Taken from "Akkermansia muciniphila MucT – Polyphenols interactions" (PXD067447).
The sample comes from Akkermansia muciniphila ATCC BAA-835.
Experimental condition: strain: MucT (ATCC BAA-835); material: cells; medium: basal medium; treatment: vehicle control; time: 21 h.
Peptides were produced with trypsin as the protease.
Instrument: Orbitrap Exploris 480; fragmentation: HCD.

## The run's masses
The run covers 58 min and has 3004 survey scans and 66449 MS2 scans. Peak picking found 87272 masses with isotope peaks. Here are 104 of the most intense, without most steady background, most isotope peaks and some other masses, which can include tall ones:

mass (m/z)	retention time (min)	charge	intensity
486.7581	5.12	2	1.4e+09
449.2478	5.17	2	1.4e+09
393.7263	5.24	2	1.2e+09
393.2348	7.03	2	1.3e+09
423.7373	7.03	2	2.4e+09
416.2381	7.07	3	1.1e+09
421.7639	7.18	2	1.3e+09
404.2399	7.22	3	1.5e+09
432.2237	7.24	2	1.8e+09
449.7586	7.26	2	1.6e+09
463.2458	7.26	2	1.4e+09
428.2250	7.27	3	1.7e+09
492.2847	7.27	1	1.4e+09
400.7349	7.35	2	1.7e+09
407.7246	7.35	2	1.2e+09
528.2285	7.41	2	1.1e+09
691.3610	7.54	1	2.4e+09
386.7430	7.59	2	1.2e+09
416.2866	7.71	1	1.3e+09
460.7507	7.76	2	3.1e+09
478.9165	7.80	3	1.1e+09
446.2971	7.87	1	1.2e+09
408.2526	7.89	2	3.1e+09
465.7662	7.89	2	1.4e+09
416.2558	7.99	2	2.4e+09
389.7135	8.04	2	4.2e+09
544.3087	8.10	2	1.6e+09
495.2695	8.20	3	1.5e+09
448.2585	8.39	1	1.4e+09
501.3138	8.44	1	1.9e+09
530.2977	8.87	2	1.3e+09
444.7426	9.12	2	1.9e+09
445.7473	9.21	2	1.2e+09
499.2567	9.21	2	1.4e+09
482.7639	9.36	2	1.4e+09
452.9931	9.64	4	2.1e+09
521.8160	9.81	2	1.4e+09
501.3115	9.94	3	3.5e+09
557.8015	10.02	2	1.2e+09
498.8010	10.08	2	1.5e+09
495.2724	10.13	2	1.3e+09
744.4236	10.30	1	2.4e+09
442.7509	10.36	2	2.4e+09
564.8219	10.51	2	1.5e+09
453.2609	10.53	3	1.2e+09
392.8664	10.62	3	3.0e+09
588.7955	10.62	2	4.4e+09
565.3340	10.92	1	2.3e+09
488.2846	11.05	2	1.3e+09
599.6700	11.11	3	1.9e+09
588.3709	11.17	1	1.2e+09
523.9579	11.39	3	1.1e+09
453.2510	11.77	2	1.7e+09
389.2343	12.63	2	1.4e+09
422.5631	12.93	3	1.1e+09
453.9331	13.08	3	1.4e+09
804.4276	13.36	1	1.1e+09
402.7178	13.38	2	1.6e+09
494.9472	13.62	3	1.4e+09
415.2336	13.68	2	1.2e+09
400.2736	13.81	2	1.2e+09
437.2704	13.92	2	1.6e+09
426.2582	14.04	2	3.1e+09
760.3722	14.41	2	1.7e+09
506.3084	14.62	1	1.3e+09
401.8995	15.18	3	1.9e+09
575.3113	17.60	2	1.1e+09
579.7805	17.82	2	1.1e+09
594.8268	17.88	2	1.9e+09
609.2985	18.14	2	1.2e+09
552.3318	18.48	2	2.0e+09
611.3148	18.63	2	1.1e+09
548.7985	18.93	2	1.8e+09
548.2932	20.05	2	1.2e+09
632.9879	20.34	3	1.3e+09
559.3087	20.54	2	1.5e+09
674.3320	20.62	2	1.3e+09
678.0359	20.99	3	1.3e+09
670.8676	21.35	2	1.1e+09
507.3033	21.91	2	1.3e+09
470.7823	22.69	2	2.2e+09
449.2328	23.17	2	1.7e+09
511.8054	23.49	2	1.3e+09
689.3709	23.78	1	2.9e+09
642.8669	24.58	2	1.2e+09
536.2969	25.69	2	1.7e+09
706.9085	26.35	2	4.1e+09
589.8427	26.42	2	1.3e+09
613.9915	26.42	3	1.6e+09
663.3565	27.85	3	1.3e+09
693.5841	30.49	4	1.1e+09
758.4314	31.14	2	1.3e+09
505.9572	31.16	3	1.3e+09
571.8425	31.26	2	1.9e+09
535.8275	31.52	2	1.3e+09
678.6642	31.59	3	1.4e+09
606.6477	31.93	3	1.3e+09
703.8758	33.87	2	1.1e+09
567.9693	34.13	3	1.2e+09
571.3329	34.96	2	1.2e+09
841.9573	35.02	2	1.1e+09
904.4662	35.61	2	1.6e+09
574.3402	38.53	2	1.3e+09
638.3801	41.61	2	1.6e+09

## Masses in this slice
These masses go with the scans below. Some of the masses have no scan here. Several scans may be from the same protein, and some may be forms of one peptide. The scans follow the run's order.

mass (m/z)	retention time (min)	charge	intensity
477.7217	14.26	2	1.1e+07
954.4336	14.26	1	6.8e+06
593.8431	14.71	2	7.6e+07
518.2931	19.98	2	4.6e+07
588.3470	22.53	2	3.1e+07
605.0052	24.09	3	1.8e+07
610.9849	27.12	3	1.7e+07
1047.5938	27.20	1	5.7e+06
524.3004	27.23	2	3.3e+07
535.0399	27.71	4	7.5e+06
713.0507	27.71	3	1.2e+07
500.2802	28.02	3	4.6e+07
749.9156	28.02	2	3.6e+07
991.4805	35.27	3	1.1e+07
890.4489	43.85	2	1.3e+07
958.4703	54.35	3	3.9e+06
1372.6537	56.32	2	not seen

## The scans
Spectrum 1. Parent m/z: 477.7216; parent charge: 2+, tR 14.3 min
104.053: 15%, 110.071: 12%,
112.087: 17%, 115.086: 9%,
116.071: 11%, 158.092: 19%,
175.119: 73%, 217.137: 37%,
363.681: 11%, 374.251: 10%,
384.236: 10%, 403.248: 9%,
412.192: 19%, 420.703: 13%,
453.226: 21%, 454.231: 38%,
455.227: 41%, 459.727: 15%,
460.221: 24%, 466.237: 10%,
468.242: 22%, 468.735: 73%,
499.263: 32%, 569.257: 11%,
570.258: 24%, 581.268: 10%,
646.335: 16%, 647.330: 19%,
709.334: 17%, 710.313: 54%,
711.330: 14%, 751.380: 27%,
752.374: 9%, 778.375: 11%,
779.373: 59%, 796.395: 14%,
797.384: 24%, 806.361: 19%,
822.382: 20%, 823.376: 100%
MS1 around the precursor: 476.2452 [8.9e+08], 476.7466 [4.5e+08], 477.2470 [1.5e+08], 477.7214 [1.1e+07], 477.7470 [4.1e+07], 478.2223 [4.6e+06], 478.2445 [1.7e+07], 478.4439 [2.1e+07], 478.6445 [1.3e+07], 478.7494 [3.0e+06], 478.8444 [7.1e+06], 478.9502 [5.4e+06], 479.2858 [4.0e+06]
Candidate: MIEDQYR
Certainty: confident, 98%
From: Polyphosphate kinase (ppk, B2UQN5)
Marked peaks:
y1: 175.12
y5: 710.31
a2: 217.14
y6-NH3: 806.36
y1-NH3: 158.09
imm R-NH3: 112.09
imm M: 104.05
y3: 466.24
y4: 581.27
Probably co-isolated: LNRDFMR/2 at m/z 476.25, with b3 384.24, y3 453.23, b4 499.26, b5 646.34

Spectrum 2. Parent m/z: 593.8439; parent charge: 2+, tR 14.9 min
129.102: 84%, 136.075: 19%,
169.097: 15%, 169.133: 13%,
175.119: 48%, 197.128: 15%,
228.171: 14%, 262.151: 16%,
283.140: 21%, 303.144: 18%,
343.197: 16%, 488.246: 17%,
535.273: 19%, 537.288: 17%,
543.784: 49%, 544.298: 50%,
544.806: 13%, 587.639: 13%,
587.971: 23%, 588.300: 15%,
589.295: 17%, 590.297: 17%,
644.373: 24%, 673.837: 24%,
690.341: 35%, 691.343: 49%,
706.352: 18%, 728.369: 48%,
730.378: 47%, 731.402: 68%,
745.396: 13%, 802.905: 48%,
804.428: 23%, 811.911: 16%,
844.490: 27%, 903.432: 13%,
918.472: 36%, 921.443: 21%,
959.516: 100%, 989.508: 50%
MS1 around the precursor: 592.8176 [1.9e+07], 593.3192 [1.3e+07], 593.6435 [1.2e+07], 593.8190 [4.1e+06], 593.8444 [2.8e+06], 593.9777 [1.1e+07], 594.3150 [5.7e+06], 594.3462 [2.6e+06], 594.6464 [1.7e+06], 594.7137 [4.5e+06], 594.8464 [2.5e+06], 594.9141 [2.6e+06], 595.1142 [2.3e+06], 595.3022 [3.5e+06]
Candidate: VKDISGLTPTR
Certainty: confident, 99%
From: Polyphosphate kinase (ppk, B2UQN5)
Marked peaks:
y9: 959.52
y7: 731.40
y1: 175.12
y8: 844.49
y6: 644.37
b3: 343.20
b2: 228.17

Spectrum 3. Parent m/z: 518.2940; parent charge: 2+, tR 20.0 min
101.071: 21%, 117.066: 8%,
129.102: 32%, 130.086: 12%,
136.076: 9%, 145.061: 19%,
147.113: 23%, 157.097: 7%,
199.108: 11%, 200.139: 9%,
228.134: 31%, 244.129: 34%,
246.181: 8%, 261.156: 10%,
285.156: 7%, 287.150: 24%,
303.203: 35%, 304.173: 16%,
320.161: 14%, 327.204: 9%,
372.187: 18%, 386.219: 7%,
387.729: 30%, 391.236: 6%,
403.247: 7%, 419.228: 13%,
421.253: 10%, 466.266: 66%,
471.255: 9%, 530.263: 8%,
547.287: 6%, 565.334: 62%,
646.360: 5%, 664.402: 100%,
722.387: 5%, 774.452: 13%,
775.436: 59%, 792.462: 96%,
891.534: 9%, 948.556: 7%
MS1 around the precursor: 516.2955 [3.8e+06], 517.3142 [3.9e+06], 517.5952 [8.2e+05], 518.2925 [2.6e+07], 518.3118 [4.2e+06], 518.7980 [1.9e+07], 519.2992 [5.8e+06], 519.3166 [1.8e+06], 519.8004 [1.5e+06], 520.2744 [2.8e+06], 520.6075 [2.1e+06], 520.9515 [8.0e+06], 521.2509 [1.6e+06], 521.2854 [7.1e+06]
Candidate: SGVQVVYGVK
Certainty: confident, 99%
From: Polyphosphate kinase (ppk, B2UQN5)
Marked peaks:
y6: 664.40
y7: 792.46
y4: 466.27
y5: 565.33
y7-NH3: 775.44
y3: 303.20
b3: 244.13
y1-H2O: 129.10
internal VQ: 228.13
y1: 147.11
imm Q: 101.07
b2: 145.06
b4: 372.19
internal VYG: 320.16
internal VVYG: 419.23
y1-NH3: 130.09
internal VQ-CO: 200.14
imm Y: 136.08
internal VQV: 327.20
b5: 471.26
y8: 891.53
y2: 246.18
a2: 117.07
y9: 948.56
internal GV: 157.10
internal GVQ: 285.16

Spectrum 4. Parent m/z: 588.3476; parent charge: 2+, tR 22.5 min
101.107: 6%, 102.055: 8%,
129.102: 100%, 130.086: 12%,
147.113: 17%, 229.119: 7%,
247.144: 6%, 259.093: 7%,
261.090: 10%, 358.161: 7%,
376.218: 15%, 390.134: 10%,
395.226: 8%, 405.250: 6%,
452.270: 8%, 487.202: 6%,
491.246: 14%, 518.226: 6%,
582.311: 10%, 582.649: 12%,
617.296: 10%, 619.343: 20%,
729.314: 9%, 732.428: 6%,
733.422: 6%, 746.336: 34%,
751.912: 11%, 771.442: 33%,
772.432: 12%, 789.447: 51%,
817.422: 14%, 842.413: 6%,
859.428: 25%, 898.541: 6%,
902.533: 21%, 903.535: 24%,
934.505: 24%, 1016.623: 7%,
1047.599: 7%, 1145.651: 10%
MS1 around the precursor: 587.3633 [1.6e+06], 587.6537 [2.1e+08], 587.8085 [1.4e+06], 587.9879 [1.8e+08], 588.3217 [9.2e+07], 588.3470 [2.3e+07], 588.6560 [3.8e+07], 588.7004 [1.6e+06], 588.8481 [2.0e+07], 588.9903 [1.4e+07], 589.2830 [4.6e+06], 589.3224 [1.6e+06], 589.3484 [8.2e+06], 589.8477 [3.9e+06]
Candidate: KLYPSPVLMK
Certainty: confident, 99%
From: Polyphosphate kinase (ppk, B2UQN5)
Marked peaks:
y1-H2O: 129.10
y7: 771.44
y8: 934.51
y1: 147.11
y1-NH3: 130.09
y9: 1047.60
b8: 898.54
b3: 405.25
a1: 101.11
Probably co-isolated: KMEEVEIIGIKDTQK/3 at m/z 587.65, with y3 376.22, y4 491.25, b4 518.23, b5 617.30, y5 619.34, y6 732.43, b6 746.34, y7 789.45, b7 859.43, y8 902.53

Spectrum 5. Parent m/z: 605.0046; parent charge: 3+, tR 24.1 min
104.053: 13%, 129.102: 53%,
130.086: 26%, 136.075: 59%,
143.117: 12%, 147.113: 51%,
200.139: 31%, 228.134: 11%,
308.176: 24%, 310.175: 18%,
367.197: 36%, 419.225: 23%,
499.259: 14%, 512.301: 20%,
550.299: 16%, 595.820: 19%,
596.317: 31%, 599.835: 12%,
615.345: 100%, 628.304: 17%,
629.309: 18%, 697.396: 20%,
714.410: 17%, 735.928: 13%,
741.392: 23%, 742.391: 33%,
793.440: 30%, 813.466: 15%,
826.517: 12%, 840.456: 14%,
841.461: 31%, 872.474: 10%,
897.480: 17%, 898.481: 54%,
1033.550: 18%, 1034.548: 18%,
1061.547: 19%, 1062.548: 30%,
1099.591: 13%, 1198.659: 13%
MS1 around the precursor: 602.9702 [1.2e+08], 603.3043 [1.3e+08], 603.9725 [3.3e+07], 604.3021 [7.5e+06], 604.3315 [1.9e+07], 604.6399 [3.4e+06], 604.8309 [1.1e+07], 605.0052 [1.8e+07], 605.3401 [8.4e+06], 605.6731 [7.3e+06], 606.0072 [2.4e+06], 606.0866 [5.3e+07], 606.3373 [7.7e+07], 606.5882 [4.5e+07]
Candidate: NLDKRVELMVPVTNGK
Certainty: fairly confident, 90%
From: Polyphosphate kinase (ppk, B2UQN5)
Marked peaks:
y6: 615.35
y1-H2O: 129.10
y1: 147.11
a2: 200.14
y15-NH3(2+): 841.46
y14(2+): 793.44
y1-NH3: 130.09
y6(2+): 308.18
y4: 419.23
y7: 714.41
b9(2+): 550.30
b9: 1099.59
b10: 1198.66
imm M: 104.05
y13(2+): 735.93
b10(2+): 599.84
b2: 228.13

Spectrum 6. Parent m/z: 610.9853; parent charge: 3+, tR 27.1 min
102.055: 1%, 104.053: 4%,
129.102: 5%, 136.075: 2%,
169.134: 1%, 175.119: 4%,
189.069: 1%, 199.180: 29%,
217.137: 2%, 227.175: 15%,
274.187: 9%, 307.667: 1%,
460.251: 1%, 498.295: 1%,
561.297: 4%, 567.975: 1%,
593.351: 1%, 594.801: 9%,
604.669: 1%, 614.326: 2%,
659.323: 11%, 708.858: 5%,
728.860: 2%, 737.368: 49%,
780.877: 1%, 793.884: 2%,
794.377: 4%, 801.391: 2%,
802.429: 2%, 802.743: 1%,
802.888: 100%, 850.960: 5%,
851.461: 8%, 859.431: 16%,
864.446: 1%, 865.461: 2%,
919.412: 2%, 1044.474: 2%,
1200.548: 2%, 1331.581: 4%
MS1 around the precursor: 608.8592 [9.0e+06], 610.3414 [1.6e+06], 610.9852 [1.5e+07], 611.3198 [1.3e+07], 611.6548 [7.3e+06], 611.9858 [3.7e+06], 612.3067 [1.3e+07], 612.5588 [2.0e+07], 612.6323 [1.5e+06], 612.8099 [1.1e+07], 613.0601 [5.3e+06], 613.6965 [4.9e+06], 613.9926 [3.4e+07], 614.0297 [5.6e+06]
Candidate: LLMGVELRDNETGEVR
Certainty: confident, 99%
From: Polyphosphate kinase (ppk, B2UQN5)
Marked peaks:
y14(2+): 802.89
y13(2+): 737.37
a2: 199.18
y15(2+): 859.43
b2: 227.18
y11(2+): 659.32
y10(2+): 594.80
y2: 274.19
y12(2+): 708.86
imm M: 104.05
y1: 175.12
y14-NH3(2+): 794.38
y5: 561.30
y14-H2O(2+): 793.88
y13-NH3(2+): 728.86
y8: 919.41
y4: 460.25
internal MG: 189.07
imm E: 102.06

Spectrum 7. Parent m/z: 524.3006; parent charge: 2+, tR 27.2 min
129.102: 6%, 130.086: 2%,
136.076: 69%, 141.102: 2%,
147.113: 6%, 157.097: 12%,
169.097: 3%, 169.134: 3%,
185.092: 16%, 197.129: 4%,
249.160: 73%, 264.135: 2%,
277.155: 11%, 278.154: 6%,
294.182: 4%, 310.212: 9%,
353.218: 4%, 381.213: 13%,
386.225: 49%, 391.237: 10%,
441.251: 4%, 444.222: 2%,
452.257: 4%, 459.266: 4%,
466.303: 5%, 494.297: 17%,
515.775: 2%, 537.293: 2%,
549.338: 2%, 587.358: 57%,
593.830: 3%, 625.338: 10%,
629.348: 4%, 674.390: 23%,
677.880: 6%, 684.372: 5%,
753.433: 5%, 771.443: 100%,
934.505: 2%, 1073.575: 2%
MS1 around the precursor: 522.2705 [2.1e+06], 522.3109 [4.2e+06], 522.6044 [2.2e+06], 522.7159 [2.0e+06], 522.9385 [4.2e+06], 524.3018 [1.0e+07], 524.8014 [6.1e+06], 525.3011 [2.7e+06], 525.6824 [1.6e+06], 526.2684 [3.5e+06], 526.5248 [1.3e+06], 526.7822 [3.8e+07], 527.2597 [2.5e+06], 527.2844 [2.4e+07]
Against scan 4, the neutral mass is about 128.09 Da lighter. The peaks in common include scan 4's y1, y7 and y8. Shifted by that mass: that scan's b3 to 277.16 (b2 here).
Candidate: LYPSPVLMK
Certainty: confident, 99%
From: Polyphosphate kinase (ppk, B2UQN5)
Marked peaks:
y7: 771.44
a2: 249.16
imm Y: 136.08
y5: 587.36
y7(2+): 386.23
y6: 674.39
internal PSPVL: 494.30
internal PS: 185.09
internal PSPV: 381.21
internal PS-CO: 157.10
b2: 277.16
internal PSPVLM: 625.34
y3: 391.24
internal PVL: 310.21
y1-H2O: 129.10
y1: 147.11
y2: 278.15
y7-H2O: 753.43
y5(2+): 294.18
internal PVLM: 441.25
internal PV: 197.13
internal PV-CO: 169.13
y8: 934.51
y1-NH3: 130.09

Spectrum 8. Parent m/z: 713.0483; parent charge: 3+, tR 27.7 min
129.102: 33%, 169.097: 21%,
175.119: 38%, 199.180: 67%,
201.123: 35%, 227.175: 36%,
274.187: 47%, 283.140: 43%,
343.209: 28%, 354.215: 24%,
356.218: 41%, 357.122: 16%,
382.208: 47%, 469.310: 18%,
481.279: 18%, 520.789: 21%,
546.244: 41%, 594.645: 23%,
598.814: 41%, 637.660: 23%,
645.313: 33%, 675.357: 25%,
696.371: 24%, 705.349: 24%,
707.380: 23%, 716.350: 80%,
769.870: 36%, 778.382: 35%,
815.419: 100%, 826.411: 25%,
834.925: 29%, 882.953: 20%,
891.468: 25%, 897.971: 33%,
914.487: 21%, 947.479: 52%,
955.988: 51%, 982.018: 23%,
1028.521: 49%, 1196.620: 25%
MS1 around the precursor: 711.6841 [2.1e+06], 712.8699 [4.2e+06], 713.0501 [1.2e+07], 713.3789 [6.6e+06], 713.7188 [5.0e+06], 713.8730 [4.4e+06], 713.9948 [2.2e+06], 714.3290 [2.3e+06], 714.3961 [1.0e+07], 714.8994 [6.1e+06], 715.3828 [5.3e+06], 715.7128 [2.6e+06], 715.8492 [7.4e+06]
Candidate: LIELIEGEAERARQGEPAR
Certainty: fairly confident, 90%
From: Polyphosphate kinase (ppk, B2UQN5)
Marked peaks:
a2: 199.18
y17-NH3(2+): 947.48
y17(2+): 955.99
b3: 356.22
y1: 175.12
b2: 227.18
y14-NH3(2+): 769.87
y14(2+): 778.38
b16(2+): 897.97
y15(2+): 834.93
y3: 343.21
y15-NH3(2+): 826.41
y16(2+): 891.47
y18(3+): 675.36
y13-NH3(2+): 705.35
p-NH3(3+): 707.38
b18(2+): 982.02
y16(3+): 594.65
y17(3+): 637.66
internal PA: 169.10
y9(2+): 520.79
y16-NH3(2+): 882.95
Probably co-isolated: DIPANVVAVGNPCR/2 at m/z 712.87, with y5 546.24, y6 645.31, y7 716.35, y8 815.42, y9 914.49, y12 1196.62

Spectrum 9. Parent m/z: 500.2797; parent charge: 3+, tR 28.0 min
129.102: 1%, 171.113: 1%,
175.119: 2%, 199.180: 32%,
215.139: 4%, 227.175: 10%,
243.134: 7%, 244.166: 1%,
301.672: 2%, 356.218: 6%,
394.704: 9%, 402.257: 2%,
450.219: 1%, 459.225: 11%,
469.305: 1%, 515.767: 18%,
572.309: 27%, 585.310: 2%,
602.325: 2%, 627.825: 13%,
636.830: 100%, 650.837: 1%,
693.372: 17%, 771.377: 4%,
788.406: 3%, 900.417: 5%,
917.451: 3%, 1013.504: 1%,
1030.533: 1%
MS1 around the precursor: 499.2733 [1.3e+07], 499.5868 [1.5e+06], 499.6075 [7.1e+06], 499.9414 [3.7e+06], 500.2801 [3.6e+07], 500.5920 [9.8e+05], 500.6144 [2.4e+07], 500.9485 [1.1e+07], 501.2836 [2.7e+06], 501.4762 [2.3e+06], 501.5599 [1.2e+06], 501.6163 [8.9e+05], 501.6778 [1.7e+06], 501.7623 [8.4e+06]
Against scan 8, the neutral mass is about 638.31 Da lighter. Shared peaks include that scan's b2, b3 and y1. Shifted by that mass, divided by the ion's charge: scan 8's y14(2+) to 459.23 (y8(2+) here), y15(2+) to 515.77 (y9(2+) here), y16(2+) to 572.31 (y10(2+) here), y17(2+) to 636.83 (y11(2+) here).
Candidate: LIELIEGEAERAR
Certainty: confident, 99%
From: Polyphosphate kinase (ppk, B2UQN5)
Marked peaks:
y11(2+): 636.83
a2: 199.18
y10(2+): 572.31
y9(2+): 515.77
y12(2+): 693.37
y11-H2O(2+): 627.83
y8(2+): 459.23
b2: 227.18
y7(2+): 394.70
internal IE: 243.13
b3: 356.22
y8-NH3: 900.42
internal IE-CO: 215.14
y7-NH3: 771.38
y8: 917.45
y7: 788.41
y1: 175.12
y5-NH3: 585.31
y3: 402.26
y5(2+): 301.67
y9-NH3: 1013.50
y9: 1030.53
b4: 469.31
y8-H2O(2+): 450.22

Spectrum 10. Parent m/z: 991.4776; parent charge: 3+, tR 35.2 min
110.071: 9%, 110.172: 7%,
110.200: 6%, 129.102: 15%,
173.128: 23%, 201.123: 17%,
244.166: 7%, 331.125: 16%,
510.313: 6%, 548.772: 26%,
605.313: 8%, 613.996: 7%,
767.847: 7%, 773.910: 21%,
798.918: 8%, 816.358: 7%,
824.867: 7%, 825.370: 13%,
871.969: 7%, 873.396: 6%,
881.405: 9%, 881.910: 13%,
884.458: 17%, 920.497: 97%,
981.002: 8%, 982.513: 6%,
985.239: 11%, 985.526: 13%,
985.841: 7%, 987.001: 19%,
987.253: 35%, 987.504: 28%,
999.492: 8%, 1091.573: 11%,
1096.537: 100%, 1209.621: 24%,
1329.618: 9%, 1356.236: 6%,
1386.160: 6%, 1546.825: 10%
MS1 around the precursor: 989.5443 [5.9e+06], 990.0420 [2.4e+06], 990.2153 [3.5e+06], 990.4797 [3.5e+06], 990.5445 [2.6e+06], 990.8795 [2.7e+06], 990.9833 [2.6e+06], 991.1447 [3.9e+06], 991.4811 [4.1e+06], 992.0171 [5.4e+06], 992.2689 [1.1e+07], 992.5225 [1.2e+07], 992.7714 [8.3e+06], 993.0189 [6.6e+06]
Candidate: SILDACFRDNVQACNILPDGTSEHVVR
Certainty: tentative, 60%
From: Polyphosphate kinase (ppk, B2UQN5), if the peptide is right
Marked peaks:
y10: 1096.54
y10(2+): 548.77
y11: 1209.62
a2: 173.13
y8: 884.46
b2: 201.12
imm H: 110.07
y9: 999.49
y11(2+): 605.31
y4: 510.31

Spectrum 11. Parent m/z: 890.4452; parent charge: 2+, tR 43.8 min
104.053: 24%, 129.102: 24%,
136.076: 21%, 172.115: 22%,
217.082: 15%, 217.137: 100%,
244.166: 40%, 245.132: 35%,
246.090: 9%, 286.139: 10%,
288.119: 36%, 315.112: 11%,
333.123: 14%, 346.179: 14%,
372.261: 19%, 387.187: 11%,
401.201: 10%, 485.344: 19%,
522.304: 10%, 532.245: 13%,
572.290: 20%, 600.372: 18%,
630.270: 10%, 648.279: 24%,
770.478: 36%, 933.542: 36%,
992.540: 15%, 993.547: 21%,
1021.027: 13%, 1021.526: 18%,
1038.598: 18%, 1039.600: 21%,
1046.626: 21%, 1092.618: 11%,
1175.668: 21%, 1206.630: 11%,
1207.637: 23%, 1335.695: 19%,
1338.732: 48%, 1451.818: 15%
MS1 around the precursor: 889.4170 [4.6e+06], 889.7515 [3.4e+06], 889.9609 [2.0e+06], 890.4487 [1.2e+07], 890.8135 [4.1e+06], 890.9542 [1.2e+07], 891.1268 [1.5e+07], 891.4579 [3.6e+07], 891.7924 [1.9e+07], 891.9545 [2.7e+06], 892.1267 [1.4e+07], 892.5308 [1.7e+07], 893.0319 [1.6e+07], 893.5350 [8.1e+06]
Candidate: MNSLQDVEIIDALYR
Certainty: fairly confident, 90%
From: Polyphosphate kinase (ppk, B2UQN5)
Marked peaks:
imm M: 104.05
imm Y: 136.08
y8: 992.54
b3: 333.12
y10: 1206.63
b3-H2O: 315.11
y4: 522.30
b2: 246.09
Probably co-isolated: MLTDAVTSDASQIYELYGIDIKPK/3 at m/z 891.12, with y2 244.17, b2 245.13, b3 346.18, y3 372.26, y4 485.34, b5 532.25, y5 600.37, y7 770.48, y8 933.54, y9 1046.63, y10 1175.67, y11 1338.73, y12 1451.82

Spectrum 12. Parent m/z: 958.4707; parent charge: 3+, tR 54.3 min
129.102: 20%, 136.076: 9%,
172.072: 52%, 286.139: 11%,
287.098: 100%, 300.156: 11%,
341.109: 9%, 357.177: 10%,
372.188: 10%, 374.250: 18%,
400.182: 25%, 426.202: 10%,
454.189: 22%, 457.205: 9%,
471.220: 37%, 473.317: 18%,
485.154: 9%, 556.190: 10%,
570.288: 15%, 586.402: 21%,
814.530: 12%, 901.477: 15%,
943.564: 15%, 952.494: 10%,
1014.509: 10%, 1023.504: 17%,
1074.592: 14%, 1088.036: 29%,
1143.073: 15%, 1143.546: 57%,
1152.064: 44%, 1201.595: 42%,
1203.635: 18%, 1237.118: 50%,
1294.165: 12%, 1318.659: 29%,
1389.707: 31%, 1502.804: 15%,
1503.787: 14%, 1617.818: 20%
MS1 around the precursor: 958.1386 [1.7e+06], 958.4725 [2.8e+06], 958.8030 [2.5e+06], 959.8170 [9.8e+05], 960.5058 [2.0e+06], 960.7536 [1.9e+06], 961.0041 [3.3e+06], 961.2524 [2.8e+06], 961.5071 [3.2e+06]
Candidate: NGDIAVQEEDALDLADEMEEVLVARK at M+1
Certainty: confident, 99%
From: Polyphosphate kinase (ppk, B2UQN5)
Marked peaks:
b3: 287.10
y20-NH3(2+): 1143.55
b2: 172.07
y22(2+): 1237.12
y20(2+): 1152.06
y21(2+): 1201.60
b5: 471.22
y12: 1389.71
y11: 1318.66
y19(2+): 1088.04
b4: 400.18
b5-NH3: 454.19
y5: 586.40
y1-H2O: 129.10
y14: 1617.82
y4: 473.32
y3: 374.25
y10: 1203.64
y18(2+): 1023.50
y20-H2O(2+): 1143.07
y13: 1502.80
b6: 570.29
y16(2+): 901.48
y8: 943.56
y9: 1074.59
y7: 814.53
internal GDI: 286.14
internal DIA: 300.16
a4: 372.19
internal VQE: 357.18
y18-H2O(2+): 1014.51

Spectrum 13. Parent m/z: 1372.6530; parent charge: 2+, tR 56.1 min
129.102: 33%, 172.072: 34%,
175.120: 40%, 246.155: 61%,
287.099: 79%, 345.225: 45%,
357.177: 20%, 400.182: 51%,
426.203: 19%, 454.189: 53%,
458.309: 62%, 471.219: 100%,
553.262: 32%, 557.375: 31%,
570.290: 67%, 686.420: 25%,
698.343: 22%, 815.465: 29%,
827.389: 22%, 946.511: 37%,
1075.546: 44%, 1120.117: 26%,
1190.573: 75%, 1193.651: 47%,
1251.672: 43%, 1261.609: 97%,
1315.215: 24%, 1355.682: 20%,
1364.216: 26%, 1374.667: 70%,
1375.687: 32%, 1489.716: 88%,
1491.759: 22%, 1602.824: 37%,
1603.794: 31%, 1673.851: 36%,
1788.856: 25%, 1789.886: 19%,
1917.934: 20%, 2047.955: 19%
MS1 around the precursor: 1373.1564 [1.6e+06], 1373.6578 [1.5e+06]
Candidate: NGDIAVQEEDALDLADEMEEVLVAR
Certainty: confident, 99%
From: Polyphosphate kinase (ppk, B2UQN5)
Marked peaks:
b5: 471.22
y11: 1261.61
y13: 1489.72
b3: 287.10
y10: 1190.57
b6: 570.29
y4: 458.31
y2: 246.16
b5-NH3: 454.19
b4: 400.18
y3: 345.23
y9: 1075.55
y1: 175.12
y8: 946.51
y14: 1602.82
y15: 1673.85
b2: 172.07
b6-NH3: 553.26
y5: 557.38
y7: 815.47
y6: 686.42
y16: 1788.86
b8: 827.39
b7: 698.34
y17: 1917.93
internal VQE: 357.18

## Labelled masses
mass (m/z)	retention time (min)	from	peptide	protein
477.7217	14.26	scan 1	MIEDQYR	ppk
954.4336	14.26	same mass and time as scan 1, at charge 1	MIEDQYR	ppk
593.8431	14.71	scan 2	VKDISGLTPTR	ppk
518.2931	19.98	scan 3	SGVQVVYGVK	ppk
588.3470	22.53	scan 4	KLYPSPVLMK	ppk
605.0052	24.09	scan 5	NLDKRVELMVPVTNGK	ppk
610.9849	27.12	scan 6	LLMGVELRDNETGEVR	ppk
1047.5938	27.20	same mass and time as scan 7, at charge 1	LYPSPVLMK	ppk
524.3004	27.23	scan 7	LYPSPVLMK	ppk
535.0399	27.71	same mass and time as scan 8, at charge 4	LIELIEGEAERARQGEPAR	ppk
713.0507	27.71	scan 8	LIELIEGEAERARQGEPAR	ppk
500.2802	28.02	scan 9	LIELIEGEAERAR	ppk
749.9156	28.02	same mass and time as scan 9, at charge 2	LIELIEGEAERAR	ppk
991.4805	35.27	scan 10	SILDACFRDNVQACNILPDGTSEHVVR (uncertain)	ppk, if the peptide is right
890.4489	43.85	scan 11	MNSLQDVEIIDALYR	ppk
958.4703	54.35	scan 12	NGDIAVQEEDALDLADEMEEVLVARK at M+1	ppk
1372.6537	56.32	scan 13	NGDIAVQEEDALDLADEMEEVLVAR	ppk

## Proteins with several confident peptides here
- Scans 1, 2, 3, 4, 5, 6, 7, 8, 9, 11, 12 and 13: 12 peptides of Polyphosphate kinase (ppk, B2UQN5). These scans cover residues 65-75, 87-93, 154-169, 224-249, 413-422, 494-503, 506-524, 529-543 and 609-624 of its 695 residues. Scan 10 may belong here too.